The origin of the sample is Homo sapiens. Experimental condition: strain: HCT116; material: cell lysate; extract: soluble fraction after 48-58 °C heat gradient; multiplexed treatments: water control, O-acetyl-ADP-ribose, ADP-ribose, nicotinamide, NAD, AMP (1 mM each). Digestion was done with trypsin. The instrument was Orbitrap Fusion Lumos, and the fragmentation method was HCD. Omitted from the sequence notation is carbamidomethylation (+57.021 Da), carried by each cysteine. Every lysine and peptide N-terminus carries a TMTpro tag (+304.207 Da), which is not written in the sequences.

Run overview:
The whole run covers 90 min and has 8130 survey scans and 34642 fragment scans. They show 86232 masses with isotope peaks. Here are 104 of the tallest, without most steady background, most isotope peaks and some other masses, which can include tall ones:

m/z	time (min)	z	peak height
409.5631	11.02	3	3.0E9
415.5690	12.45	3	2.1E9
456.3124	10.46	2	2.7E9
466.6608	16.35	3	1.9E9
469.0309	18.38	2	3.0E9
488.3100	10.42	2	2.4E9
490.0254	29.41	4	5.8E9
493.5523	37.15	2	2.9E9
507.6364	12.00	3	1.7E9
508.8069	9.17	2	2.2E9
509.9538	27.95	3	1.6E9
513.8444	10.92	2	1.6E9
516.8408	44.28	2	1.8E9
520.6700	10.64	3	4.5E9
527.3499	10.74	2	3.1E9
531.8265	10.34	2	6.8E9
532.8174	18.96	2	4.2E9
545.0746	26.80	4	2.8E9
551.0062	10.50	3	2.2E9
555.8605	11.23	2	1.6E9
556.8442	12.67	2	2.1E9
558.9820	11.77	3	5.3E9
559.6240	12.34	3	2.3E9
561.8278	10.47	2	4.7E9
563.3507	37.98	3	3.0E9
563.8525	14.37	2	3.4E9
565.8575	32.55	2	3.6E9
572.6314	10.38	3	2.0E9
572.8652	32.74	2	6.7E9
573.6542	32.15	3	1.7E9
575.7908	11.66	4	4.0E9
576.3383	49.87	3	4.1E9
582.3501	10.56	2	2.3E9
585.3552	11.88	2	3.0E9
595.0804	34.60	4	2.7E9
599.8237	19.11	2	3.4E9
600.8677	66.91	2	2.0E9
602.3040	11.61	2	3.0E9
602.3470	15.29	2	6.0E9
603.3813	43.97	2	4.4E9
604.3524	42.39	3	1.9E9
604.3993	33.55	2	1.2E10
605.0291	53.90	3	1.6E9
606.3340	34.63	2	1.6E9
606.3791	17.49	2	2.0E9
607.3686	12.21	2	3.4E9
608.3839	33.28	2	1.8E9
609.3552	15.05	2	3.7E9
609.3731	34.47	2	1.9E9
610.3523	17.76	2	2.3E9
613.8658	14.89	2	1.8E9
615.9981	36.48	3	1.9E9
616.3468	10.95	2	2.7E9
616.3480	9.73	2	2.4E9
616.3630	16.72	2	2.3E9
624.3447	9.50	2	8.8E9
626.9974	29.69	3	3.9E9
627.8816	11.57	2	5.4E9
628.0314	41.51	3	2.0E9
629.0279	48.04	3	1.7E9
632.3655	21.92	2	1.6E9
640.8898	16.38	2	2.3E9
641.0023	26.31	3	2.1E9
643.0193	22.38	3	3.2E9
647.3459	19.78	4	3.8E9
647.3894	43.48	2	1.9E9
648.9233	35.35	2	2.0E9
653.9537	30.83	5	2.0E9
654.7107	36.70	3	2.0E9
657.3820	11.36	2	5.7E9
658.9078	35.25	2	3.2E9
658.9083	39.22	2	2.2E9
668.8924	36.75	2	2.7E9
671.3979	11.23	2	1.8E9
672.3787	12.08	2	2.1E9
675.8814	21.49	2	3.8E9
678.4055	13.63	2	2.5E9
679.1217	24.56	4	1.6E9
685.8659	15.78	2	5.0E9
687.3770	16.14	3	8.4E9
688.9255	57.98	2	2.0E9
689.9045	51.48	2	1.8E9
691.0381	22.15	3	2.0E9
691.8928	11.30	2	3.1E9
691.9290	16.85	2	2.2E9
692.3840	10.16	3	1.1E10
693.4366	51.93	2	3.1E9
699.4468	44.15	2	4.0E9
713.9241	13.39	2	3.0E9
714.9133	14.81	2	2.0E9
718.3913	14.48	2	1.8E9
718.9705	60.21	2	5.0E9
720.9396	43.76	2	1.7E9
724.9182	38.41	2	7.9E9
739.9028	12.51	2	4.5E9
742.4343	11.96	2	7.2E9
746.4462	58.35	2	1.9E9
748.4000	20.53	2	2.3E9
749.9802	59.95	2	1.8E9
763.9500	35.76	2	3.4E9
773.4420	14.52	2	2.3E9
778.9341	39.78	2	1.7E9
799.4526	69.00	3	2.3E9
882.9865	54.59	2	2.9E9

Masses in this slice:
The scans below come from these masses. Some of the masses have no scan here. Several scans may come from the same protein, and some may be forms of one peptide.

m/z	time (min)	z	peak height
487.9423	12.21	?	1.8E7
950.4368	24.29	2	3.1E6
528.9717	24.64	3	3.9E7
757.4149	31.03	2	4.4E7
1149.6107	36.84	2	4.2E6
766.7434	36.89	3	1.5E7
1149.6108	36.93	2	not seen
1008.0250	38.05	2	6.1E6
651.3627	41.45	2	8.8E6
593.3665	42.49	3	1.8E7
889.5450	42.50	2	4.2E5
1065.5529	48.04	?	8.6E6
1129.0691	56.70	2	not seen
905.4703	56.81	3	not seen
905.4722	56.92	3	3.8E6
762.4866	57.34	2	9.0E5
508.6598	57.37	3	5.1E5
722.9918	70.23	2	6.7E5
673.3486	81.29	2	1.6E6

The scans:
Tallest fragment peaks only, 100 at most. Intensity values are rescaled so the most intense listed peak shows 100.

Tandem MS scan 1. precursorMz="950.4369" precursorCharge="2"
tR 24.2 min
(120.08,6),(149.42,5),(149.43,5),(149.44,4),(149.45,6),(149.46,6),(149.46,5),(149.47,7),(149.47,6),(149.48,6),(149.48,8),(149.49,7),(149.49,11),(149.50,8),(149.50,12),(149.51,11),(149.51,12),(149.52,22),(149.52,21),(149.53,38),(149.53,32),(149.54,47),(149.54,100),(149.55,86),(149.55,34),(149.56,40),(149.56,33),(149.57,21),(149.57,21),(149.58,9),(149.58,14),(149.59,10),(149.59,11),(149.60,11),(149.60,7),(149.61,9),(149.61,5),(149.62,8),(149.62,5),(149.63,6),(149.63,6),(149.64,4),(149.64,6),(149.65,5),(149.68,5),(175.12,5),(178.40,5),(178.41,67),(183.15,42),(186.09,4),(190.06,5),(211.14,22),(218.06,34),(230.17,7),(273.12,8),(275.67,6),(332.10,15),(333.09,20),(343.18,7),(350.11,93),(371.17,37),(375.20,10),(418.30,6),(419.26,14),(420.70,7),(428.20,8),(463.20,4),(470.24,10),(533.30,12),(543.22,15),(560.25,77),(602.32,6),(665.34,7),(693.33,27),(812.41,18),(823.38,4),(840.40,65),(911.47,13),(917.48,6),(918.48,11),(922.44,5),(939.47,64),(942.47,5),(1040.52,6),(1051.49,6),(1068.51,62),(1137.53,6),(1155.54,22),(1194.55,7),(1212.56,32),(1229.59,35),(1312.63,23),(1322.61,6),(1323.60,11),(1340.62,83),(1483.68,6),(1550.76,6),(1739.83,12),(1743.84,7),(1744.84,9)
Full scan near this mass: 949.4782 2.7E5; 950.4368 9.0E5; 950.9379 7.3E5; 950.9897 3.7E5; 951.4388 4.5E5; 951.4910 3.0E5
Peak assignments:
y3+	350.11
b9+	1340.62
y5+	560.25
b4+	840.40
b5+	939.47
b6+	1068.51
internal PIC	371.17
b8+	1212.56
b3+	693.33
a9+	1312.63
b7+	1155.54
y3-NH3+	333.09
a4+	812.41
y3-H2O+	332.10
y5-NH3+	543.22
b1+	419.26
a5+	911.47
b2+	533.30
b9-NH3+	1323.60
internal PICG	428.20
internal SGQ	273.12
b8-H2O+	1194.55
a3+	665.34
b6-NH3+	1051.49
b11+	1550.76
a6+	1040.52
b9-H2O+	1322.61
imm F	120.08
b7-H2O+	1137.53
b5-NH3+	922.44
b4-NH3+	823.38
y4+	463.20
ID: NNCFVESGQPICGN
Match probability: 99%
Protein: Disintegrin and metalloproteinase domain-containing protein 10 (ADAM10, O14672)

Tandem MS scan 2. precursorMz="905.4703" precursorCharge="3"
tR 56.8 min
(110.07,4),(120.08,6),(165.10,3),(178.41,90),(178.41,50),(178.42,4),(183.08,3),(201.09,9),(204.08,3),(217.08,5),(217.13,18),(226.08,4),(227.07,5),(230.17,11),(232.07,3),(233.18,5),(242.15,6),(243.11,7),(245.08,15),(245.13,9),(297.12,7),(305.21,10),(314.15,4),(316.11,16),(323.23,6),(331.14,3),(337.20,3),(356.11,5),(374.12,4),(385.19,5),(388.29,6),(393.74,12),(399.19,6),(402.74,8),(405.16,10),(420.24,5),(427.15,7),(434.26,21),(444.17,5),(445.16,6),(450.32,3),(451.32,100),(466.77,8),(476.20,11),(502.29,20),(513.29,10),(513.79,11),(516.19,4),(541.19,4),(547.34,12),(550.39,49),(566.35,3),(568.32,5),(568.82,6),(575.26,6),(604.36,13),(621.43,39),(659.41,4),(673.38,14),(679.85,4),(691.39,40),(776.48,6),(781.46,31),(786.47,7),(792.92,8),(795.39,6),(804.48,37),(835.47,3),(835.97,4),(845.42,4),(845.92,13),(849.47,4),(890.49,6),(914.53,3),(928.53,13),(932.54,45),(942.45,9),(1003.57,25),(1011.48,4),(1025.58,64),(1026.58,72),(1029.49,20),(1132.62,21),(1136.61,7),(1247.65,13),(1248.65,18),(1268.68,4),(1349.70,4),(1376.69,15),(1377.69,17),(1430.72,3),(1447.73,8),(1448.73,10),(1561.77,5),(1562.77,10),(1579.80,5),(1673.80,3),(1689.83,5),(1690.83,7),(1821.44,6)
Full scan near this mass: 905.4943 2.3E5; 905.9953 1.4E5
Peak assignments:
y1+	451.32
y6+ isotope	1026.58
y6+	1025.58
y2+	550.39
b6+	932.54
b4+	691.39
y3+	621.43
b5+	804.48
y4+	781.46
b7+	1003.57
b8+	1132.62
b1+	434.26
b9+ isotope	1248.65
internal PF-CO	217.13
b10+ isotope	1377.69
internal AED	316.11
internal ED	245.08
b10+	1376.69
b4-H2O+	673.38
b3+	604.36
b9+	1247.65
y5+	928.53
b2+	547.34
y6++ isotope	513.79
internal PFCA	476.20
internal PFC	405.16
y6++	513.29
intact tag	305.21
b11+ isotope	1448.73
internal AE	201.09
internal PF	245.13
b11+	1447.73
b5-H2O+	786.47
y7-NH3+	1136.61
internal NQ	243.11
b13+ isotope	1690.83
imm F	120.08
a5+	776.48
internal LQ	242.15
internal AEDE	445.16
internal PFCAV	575.26
internal EDE-H2O	356.11
b12+	1561.77
b13+	1689.83
internal QAED	444.17
internal ED-H2O	227.07
internal ED-CO	217.08
internal EDE	374.12
internal ANQ	314.15
internal AE-H2O	183.08
internal CA	232.07
internal CA-CO	204.08
b6-H2O+	914.53
internal CAV	331.14
ID: ELGSLQAEDEANQPFCAVK
Match probability: 99%
Protein: Protein kinase C delta type (PRKCD, Q05655)

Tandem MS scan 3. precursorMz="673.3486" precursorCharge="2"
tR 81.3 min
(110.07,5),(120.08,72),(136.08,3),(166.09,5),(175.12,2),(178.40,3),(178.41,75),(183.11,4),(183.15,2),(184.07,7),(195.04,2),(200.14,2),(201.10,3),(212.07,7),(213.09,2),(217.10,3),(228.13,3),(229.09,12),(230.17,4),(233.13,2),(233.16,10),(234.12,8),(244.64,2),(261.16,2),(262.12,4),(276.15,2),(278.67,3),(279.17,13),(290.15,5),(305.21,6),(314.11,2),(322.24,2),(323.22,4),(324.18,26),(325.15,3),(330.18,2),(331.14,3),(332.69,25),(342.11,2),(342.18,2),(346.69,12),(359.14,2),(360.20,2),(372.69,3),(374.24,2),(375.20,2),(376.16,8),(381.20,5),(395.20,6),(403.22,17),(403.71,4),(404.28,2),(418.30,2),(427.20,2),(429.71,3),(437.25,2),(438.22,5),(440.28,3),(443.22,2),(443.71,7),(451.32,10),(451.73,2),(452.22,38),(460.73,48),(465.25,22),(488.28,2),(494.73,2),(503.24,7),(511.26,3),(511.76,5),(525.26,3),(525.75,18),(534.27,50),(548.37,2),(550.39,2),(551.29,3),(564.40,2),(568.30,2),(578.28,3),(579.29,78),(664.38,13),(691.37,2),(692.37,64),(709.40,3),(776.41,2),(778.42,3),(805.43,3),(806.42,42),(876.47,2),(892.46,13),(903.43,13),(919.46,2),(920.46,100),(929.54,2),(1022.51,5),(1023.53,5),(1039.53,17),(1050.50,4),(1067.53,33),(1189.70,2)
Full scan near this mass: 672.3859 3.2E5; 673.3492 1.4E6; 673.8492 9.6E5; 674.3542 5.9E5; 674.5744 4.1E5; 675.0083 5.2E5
Peak assignments:
b5+	920.46
b2+	579.29
imm F	120.08
b3+	692.37
b4+	806.42
b6+	1067.53
b1+	465.25
a6+	1039.53
a5+	892.46
a3+	664.38
y2+	279.17
b5-NH3+	903.43
internal NN	229.09
internal NF-CO	234.12
internal NNF	376.16
intact tag	305.21
y1+	166.09
b6-NH3+	1050.50
internal NF	262.12
a2+	551.29
internal NI	228.13
a4+	778.42
internal NN-CO	201.10
internal NIN	342.18
y2-H2O+	261.16
a1+	437.25
internal NFI	375.20
internal NI-CO	200.14
ID: CNINNFIF
Match probability: 99%
Protein: Protein kinase C delta type (PRKCD, Q05655)

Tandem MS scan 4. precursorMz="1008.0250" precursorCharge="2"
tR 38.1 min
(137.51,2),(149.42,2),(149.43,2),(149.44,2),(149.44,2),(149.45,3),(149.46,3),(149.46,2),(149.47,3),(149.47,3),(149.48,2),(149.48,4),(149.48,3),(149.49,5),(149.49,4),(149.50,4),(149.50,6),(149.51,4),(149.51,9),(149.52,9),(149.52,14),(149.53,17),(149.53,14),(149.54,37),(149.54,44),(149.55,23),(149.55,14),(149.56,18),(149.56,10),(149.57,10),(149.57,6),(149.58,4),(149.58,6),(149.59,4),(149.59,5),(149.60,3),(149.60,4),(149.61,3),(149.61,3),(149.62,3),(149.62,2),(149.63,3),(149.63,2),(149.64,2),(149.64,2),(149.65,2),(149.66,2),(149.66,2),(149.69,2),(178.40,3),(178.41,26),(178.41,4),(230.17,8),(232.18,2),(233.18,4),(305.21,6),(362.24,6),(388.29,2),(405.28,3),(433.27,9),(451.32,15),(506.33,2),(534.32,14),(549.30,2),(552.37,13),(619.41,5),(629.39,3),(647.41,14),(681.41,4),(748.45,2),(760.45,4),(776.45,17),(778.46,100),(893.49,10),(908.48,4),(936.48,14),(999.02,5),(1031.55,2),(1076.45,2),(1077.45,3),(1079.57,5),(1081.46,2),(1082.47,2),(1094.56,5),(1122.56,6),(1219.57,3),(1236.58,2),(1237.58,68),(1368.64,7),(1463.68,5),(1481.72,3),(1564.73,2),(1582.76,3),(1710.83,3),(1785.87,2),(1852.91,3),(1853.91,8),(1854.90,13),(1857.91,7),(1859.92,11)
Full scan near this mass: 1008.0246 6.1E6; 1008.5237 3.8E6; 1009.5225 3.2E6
Peak assignments:
y4+	778.46
b8+	1237.58
b5+	776.45
y1+	451.32
b4+	647.41
b3+	534.32
b6+	936.48
y2+	552.37
y5+	893.49
b2+	433.27
y8+	1368.64
b1+	362.24
intact tag	305.21
b7+	1122.56
b10+	1463.68
a7+	1094.56
y6+	1079.57
a4+	619.41
prec-H2O++	999.02
y4-H2O+	760.45
y3+	681.41
a6+	908.48
b4-H2O+	629.39
a2+	405.28
y10+	1582.76
b8-H2O+	1219.57
y9+	1481.72
a5+	748.45
a3+	506.33
b11+	1564.73
ID: GATIECWDPETK
Match probability: 99%
Protein: DENN domain-containing protein 4C (DENND4C, Q5VZ89)

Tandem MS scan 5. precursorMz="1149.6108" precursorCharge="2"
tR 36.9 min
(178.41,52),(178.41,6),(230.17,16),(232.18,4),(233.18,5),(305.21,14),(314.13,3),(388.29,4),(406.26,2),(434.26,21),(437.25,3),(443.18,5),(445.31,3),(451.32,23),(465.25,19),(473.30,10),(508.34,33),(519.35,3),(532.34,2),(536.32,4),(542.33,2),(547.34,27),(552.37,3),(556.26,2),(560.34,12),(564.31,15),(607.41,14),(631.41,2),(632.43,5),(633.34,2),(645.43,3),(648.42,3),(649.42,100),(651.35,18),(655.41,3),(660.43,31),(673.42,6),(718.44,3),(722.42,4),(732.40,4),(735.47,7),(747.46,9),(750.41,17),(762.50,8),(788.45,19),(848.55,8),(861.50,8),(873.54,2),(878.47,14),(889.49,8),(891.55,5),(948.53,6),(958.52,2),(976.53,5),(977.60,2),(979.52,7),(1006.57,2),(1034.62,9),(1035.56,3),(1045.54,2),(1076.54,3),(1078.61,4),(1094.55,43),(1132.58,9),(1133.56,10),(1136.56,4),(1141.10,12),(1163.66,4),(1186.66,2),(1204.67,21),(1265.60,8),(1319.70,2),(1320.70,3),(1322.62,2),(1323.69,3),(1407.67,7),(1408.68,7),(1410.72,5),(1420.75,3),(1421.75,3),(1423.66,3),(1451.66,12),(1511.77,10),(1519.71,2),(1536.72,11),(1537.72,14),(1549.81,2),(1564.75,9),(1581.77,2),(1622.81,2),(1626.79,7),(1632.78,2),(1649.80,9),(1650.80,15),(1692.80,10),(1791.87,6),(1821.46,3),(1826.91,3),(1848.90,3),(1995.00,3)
Peak assignments:
y3+	649.42
b7+	1094.55
y1+	451.32
y8+	1204.67
b1+	465.25
b3+	651.35
b4+	750.41
b12+ isotope	1650.80
b2+	564.31
b5+	878.47
intact tag	305.21
b11+ isotope	1537.72
prec-NH3++	1141.10
b11+	1536.72
b12+	1649.80
y4+	762.50
b10+ isotope	1408.68
b6+	979.52
b10+	1407.67
internal PTDE	443.18
y5+	891.55
a2+	536.32
a4+	722.42
b4-H2O+	732.40
a1+	437.25
internal TDP	314.13
y10+ isotope	1421.75
b7-H2O+	1076.54
y9+ isotope	1320.70
y10+	1420.75
y2+	552.37
y6+	1006.57
b3-H2O+	633.34
internal PTDEI	556.26
y9+	1319.70
y3-H2O+	631.41
y8-H2O+	1186.66
y5-H2O+	873.54
b12-NH3+	1632.78
ID: CVSVQTDPTDEIPTK
Match probability: 99%
Protein: Protein SON (SON, P18583)

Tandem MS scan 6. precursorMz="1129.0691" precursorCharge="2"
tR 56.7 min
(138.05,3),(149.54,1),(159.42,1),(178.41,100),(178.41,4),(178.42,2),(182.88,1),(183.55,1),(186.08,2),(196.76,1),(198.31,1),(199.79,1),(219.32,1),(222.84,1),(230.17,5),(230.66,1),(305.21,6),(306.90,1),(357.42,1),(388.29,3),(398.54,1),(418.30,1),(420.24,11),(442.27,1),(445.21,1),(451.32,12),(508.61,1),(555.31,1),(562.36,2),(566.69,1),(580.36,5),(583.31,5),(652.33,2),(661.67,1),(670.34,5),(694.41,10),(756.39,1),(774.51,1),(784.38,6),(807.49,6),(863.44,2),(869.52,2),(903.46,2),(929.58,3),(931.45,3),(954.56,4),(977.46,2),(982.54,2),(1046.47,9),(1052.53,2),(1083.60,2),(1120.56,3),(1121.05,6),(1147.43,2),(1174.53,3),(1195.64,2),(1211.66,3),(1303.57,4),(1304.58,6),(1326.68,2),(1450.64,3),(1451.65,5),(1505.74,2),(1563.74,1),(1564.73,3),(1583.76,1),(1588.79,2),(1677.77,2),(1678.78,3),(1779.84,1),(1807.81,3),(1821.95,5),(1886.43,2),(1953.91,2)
Peak assignments:
y1+	451.32
b1+	420.24
y3+	694.41
b6+	1046.47
b4+	784.38
b8+ isotope	1304.58
intact tag	305.21
prec-NH3++ isotope	1121.05
y4+	807.49
y2+	580.36
b2+	583.31
b9+ isotope	1451.65
b3+	670.34
y5+	954.56
b8+	1303.57
prec-NH3++	1120.56
y7+	1211.66
b11+ isotope	1678.78
b7+	1174.53
b9+	1450.64
b5+	931.45
y8+	1326.68
y6+	1083.60
y2-H2O+	562.36
a5+	903.46
b11+	1677.77
b3-H2O+	652.33
b10+	1563.74
a4+	756.39
a2+	555.31
ID: DYSNFDQEFLNEK
Match probability: 99%
Protein: Protein kinase C delta type (PRKCD, Q05655)

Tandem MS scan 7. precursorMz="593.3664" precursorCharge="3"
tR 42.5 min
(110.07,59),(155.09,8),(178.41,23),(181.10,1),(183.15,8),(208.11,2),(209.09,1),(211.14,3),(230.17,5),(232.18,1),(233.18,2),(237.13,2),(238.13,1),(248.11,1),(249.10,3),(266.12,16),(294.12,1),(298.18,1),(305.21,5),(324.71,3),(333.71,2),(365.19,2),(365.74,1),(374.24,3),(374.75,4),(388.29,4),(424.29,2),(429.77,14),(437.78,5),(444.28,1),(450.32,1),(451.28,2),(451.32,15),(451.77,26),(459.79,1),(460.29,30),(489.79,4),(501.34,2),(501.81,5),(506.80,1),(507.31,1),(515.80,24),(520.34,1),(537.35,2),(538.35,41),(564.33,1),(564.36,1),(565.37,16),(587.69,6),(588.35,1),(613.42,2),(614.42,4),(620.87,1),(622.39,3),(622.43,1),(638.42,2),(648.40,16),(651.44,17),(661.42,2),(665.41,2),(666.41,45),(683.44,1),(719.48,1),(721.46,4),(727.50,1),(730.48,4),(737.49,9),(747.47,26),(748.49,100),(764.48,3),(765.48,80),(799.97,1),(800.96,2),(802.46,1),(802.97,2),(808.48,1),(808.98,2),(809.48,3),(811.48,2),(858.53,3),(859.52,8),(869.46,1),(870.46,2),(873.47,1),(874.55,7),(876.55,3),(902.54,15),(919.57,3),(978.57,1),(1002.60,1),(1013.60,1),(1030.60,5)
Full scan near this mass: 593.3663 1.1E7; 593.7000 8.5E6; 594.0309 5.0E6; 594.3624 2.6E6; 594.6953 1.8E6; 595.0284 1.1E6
Peak assignments:
y4+	748.49
b4+	765.48
imm H	110.07
b3+	666.41
y2+	538.35
b4-H2O+	747.47
b5++	451.77
b6++	515.80
y3+	651.44
b3-H2O+	648.40
internal HQ	266.12
b2+	565.37
y1+	451.32
b5+	902.54
y5-H2O++	429.77
a4+	737.49
internal PL-CO	183.15
y5-NH3+	859.52
a5+	874.55
prec-NH3+++	587.69
b6+	1030.60
intact tag	305.21
y4++	374.75
y4-H2O+	730.48
y5+	876.55
y5-H2O+	858.53
internal PL	211.14
internal VHQ	365.19
a1+	424.29
internal VH	237.13
a3+	638.42
y6+	1013.60
b6-H2O++	506.80
b8++	620.87
y6++	507.31
b7++	564.33
y2-H2O+	520.34
internal HQ-CO	238.13
y4-H2O++	365.74
a6+	1002.60
internal PLS	298.18
ID: FLTVHQPLSK
Match probability: 99%
Protein: Proepiregulin (EREG, O14944)

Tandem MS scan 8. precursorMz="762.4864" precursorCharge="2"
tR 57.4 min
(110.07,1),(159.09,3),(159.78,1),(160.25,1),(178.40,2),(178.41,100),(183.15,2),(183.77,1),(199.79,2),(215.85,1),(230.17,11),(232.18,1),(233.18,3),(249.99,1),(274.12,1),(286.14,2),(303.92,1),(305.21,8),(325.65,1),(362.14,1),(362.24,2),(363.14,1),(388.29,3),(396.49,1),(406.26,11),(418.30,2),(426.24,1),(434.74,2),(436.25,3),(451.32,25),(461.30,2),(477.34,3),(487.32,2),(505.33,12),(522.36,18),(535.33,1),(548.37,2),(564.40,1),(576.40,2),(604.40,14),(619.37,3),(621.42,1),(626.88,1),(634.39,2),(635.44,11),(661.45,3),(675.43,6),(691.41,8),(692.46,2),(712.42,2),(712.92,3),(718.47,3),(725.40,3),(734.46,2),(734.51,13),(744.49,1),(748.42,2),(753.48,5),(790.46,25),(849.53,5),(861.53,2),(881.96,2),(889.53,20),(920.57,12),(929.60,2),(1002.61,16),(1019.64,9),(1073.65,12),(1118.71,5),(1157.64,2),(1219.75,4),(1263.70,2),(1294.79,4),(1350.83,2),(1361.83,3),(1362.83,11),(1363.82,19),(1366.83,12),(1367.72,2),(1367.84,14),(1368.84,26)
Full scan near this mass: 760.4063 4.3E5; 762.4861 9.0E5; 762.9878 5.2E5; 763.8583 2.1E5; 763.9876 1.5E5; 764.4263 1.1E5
Peak assignments:
b5+	790.46
y1+	451.32
b6+	889.53
y2+	522.36
b7+	1002.61
b3+	604.40
y4+	734.51
y6+	920.57
b2+	505.33
b8+	1073.65
y3+	635.44
b1+	406.26
y7+	1019.64
intact tag	305.21
b4+	675.43
prec-H2O++	753.48
y5+	849.53
y8+	1118.71
a2+	477.34
b2-H2O+	487.32
a6+	861.53
a3+	576.40
internal VAD	286.14
ID: TVVADVLAK
Match probability: 99%
Protein: Unconventional myosin-X (MYO10, Q9HD67)

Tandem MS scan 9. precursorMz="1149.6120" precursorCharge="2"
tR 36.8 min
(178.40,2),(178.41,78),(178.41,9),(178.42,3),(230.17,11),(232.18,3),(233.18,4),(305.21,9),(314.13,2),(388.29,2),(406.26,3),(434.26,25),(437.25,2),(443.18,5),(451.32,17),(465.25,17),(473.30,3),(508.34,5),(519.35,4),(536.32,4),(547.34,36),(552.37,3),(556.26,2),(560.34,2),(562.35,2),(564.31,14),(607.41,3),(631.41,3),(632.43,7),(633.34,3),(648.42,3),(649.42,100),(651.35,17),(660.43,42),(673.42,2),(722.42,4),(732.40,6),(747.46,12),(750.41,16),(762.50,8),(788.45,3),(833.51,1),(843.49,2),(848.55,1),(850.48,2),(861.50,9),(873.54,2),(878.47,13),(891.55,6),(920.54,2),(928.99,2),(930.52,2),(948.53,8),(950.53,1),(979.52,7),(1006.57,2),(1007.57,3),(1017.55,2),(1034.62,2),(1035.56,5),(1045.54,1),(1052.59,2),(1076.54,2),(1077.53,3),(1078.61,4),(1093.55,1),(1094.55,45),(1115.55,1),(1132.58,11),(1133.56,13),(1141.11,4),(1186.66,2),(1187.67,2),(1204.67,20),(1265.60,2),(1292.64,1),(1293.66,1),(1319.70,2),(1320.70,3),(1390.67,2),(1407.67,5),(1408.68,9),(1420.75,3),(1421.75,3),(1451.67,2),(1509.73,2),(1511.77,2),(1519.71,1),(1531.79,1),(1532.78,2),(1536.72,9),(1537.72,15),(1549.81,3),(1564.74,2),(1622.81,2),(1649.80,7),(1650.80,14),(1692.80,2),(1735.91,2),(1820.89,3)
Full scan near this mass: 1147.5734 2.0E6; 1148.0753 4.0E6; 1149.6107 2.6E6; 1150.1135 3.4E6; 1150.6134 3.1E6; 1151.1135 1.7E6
Same precursor as scan 5 and at about the same time. The peaks in common include that scan's y2+, y3+, y4+, y5+, y6+, y8+, y9+ and y10+.
Peak assignments:
y3+	649.42
b7+	1094.55
y8+	1204.67
b3+	651.35
b1+	465.25
y1+	451.32
b4+	750.41
b11+ isotope	1537.72
b2+	564.31
b5+	878.47
intact tag	305.21
b11+	1536.72
b10+ isotope	1408.68
y4+	762.50
b12+	1649.80
b6+	979.52
y5+	891.55
b4-H2O+	732.40
b10+	1407.67
internal PTDE	443.18
a4+	722.42
a2+	536.32
prec-NH3++	1141.11
y10+ isotope	1421.75
y2+	552.37
b3-H2O+	633.34
y3-H2O+	631.41
y10+	1420.75
y8-H2O+ isotope	1187.67
y8-H2O+	1186.66
a1+	437.25
b7-H2O+	1076.54
internal TDP	314.13
y11-NH3+ isotope	1532.78
y5-H2O+	873.54
a5+	850.48
y6+	1006.57
y9+	1319.70
internal PTDEI	556.26
b9+ isotope	1293.66
y11-NH3+	1531.79
b9+	1292.64
ID: CVSVQTDPTDEIPTK
Match probability: 99%
Protein: Protein SON (SON, P18583)

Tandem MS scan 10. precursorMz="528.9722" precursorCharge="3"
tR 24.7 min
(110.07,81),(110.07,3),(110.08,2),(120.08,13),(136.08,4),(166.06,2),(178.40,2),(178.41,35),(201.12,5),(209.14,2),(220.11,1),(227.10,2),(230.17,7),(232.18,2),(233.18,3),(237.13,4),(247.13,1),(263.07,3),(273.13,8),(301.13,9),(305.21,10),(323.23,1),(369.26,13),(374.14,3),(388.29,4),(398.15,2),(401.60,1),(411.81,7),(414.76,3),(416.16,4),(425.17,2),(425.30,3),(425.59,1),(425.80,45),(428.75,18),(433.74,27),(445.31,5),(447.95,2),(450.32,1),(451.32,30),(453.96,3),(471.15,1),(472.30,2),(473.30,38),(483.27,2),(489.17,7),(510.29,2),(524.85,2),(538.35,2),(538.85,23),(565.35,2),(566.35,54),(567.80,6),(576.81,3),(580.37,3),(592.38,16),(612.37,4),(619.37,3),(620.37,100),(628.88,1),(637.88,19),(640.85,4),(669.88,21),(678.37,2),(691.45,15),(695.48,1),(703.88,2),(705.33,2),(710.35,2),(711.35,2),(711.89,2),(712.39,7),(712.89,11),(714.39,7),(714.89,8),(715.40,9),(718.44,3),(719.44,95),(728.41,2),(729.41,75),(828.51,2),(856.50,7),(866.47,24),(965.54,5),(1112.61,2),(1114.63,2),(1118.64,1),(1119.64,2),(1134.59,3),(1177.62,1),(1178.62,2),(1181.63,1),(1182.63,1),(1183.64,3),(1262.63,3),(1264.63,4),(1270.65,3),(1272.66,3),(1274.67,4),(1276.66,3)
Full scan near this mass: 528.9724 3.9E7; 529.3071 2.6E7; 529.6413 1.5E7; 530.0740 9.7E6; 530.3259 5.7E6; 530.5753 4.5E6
Peak assignments:
b3+	620.37
b4+	719.44
imm H	110.07
y3+	729.41
y2+	566.35
b2+	473.30
y1+	451.32
y4++	433.74
y4+	866.47
b5++	428.75
a3+	592.38
a4+	691.45
imm F	120.08
intact tag	305.21
internal HY	301.13
internal HY-CO	273.13
y3-NH3+	712.39
b5+	856.50
b7++	567.80
a2+	445.31
y5+	965.54
imm Y	136.08
internal VH	237.13
internal HYD	416.16
b7+	1134.59
y7+	1183.64
b6++	510.29
a5+	828.51
y5++	483.27
internal VH-CO	209.14
y6+	1112.61
ID: PAFVHYDK
Match probability: 99%
Protein: Proline-, glutamic acid- and leucine-rich protein 1 (PELP1, Q8IZL8)

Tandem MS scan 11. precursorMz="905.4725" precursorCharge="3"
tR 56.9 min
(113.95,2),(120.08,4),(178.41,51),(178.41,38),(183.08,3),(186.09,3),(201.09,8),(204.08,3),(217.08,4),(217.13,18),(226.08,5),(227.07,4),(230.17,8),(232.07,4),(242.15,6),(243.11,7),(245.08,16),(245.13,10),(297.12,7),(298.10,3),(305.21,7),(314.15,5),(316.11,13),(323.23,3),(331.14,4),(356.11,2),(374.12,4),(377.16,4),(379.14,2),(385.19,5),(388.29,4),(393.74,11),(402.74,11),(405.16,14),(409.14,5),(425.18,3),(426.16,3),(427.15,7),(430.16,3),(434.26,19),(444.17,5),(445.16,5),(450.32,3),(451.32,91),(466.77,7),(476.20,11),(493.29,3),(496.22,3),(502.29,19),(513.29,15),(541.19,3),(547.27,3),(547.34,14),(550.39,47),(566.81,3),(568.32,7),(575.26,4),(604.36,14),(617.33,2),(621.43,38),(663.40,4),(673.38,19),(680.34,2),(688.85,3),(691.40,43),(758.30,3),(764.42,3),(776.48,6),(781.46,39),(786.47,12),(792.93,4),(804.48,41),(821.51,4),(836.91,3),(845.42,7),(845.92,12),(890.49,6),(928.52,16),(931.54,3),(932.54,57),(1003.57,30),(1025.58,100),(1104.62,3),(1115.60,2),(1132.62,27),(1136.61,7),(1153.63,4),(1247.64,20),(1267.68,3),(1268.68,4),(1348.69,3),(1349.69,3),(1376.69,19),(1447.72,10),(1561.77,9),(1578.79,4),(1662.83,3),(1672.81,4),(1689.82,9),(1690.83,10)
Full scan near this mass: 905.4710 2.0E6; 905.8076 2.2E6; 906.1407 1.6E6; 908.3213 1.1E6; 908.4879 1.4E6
The same precursor as scan 2 and at about the same time. Recurring here: scan 2's b13+, y1+, y2+, y3+, y4+, y5+, y6+ and y6++.
Peak assignments:
y6+	1025.58
y1+	451.32
b6+	932.54
y2+	550.39
b4+	691.40
b5+	804.48
y4+	781.46
y3+	621.43
b7+	1003.57
b8+	1132.62
b9+	1247.64
b4-H2O+	673.38
b1+	434.26
b10+	1376.69
internal PF-CO	217.13
internal ED	245.08
y5+	928.52
y6++	513.29
b2+	547.34
b3+	604.36
internal PFC	405.16
internal AED	316.11
b5-H2O+	786.47
internal PFCA	476.20
b11+	1447.72
internal PF	245.13
b13+ isotope	1690.83
b12+	1561.77
b13+	1689.82
internal AE	201.09
intact tag	305.21
internal NQ	243.11
y7-NH3+	1136.61
internal LQ	242.15
a5+	776.48
internal ANQ	314.15
internal AEDE	445.16
internal QAED	444.17
internal PFCAV	575.26
y8+ isotope	1268.68
internal EDE	374.12
a4+	663.40
internal ED-CO	217.08
y7+	1153.63
imm F	120.08
b13-NH3+	1672.81
internal CA	232.07
internal ED-H2O	227.07
internal CAV	331.14
y8+	1267.68
internal DEAN	430.16
a10+ isotope	1349.69
a8+	1104.62
internal AN	186.09
internal CA-CO	204.08
internal AE-H2O	183.08
internal AED-H2O	298.10
a10+	1348.69
b8-NH3+	1115.60
internal EDE-H2O	356.11
internal FCA	379.14
ID: ELGSLQAEDEANQPFCAVK
Match probability: 99%
Protein: Protein kinase C delta type (PRKCD, Q05655)

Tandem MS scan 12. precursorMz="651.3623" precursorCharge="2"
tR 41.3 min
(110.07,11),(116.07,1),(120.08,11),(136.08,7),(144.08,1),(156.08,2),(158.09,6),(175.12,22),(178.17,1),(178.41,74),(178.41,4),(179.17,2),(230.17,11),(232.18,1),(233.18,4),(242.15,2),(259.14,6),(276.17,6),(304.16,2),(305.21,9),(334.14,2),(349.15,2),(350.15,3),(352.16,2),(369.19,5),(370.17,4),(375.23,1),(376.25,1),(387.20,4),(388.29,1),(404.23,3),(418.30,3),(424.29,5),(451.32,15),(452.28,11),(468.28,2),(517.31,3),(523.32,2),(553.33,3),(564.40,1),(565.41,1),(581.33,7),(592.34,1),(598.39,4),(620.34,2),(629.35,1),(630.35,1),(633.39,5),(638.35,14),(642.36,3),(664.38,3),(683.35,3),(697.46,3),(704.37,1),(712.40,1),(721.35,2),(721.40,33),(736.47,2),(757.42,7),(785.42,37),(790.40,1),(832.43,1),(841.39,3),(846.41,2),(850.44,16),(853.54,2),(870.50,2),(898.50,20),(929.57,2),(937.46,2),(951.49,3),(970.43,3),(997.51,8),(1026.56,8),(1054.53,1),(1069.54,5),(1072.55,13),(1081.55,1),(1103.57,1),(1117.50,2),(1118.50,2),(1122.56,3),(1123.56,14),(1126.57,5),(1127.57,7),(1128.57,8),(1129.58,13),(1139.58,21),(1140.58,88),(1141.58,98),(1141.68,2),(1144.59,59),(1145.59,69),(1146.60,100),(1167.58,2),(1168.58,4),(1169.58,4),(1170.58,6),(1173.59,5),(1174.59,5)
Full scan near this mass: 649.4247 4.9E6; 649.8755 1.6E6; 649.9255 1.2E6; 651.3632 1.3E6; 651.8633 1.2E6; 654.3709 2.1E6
Peak assignments:
b4+	785.42
y6+	721.40
y1+	175.12
b5+	898.50
y7+	850.44
b3+	638.35
imm F	120.08
b1+	452.28
intact tag	305.21
b6+	1026.56
b2+	581.33
a4+	757.42
y2-NH3+	259.14
y1-NH3+	158.09
y2+	276.17
a1+	424.29
y3-NH3+	387.20
y3+	404.23
y4+	517.31
y5+	664.38
a2+	553.33
prec-H2O++	642.36
internal EGF	334.14
a5+	870.50
y6-NH3+	704.37
y7-H2O+	832.43
ID: FEGFIQTR
Match probability: 99%
Protein: Disintegrin and metalloproteinase domain-containing protein 10 (ADAM10, O14672)

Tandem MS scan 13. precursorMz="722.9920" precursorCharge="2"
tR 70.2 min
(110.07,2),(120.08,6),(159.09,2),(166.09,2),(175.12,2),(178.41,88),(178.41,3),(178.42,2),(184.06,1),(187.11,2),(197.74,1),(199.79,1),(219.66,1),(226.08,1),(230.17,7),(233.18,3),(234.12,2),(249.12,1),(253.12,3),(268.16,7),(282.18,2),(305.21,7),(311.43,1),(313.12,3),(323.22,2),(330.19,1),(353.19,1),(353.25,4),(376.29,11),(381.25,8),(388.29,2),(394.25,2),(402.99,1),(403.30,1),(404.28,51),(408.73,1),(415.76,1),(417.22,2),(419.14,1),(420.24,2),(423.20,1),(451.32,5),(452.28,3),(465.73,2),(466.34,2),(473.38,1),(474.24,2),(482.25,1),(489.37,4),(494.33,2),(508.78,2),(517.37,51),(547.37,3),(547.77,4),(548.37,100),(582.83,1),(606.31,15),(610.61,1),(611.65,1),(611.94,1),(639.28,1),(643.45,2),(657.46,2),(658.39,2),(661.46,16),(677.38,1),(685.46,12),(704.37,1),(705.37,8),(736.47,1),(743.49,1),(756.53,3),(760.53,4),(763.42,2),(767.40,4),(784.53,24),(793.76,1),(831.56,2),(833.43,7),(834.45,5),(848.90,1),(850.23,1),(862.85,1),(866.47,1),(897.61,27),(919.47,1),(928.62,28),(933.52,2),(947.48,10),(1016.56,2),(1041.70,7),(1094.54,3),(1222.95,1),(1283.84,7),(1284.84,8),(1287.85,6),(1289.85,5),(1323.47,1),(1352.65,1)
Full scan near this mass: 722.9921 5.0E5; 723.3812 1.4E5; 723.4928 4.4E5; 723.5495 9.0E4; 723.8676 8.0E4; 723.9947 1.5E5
Peak assignments:
y2+	548.37
b1+	404.28
b2+	517.37
y6+	928.62
b6+	897.61
b5+	784.53
y3+	661.46
b4+	685.46
a1+	376.29
internal LPAV	381.25
intact tag	305.21
y7+	1041.70
internal PAV	268.16
y1+	451.32
y4+	760.53
a2+	489.37
a5+	756.53
y3-H2O+	643.45
a4+	657.46
internal LPA	282.18
y5+	831.56
ID: VLPAVIPK
Match probability: 99%
Protein: Serine/threonine-protein kinase WNK1 (WNK1, Q9H4A3)

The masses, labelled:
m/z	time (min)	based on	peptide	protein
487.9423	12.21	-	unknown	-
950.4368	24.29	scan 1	NNCFVESGQPICGN	ADAM10
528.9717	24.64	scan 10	PAFVHYDK	PELP1
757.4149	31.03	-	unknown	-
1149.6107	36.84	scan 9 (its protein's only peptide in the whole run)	CVSVQTDPTDEIPTK	SON (rests on one peptide)
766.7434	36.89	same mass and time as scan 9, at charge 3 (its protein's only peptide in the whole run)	CVSVQTDPTDEIPTK	SON (rests on one peptide)
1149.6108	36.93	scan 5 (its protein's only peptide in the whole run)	CVSVQTDPTDEIPTK	SON (rests on one peptide)
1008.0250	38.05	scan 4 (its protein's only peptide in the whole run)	GATIECWDPETK	DENND4C (rests on one peptide)
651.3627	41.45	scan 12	FEGFIQTR	ADAM10
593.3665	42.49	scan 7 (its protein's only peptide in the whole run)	FLTVHQPLSK	EREG (rests on one peptide)
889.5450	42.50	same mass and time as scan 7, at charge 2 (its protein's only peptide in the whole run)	FLTVHQPLSK	EREG (rests on one peptide)
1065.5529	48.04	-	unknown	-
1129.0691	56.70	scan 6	DYSNFDQEFLNEK	PRKCD
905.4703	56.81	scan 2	ELGSLQAEDEANQPFCAVK	PRKCD
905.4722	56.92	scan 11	ELGSLQAEDEANQPFCAVK	PRKCD
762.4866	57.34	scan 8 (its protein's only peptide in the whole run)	TVVADVLAK	MYO10 (rests on one peptide)
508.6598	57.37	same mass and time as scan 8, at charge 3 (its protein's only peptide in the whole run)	TVVADVLAK	MYO10 (rests on one peptide)
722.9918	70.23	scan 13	VLPAVIPK	WNK1
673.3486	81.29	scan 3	CNINNFIF	PRKCD

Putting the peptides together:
- Scans 1 and 12: 2 peptides of Disintegrin and metalloproteinase domain-containing protein 10 (ADAM10, O14672). These scans cover residues 124-131 and 449-462 of its 748 residues.
- Scans 2, 3, 6 and 11: 3 peptides of Protein kinase C delta type (PRKCD, Q05655). These scans cover residues 13-31, 344-351 and 629-641 of its 676 residues.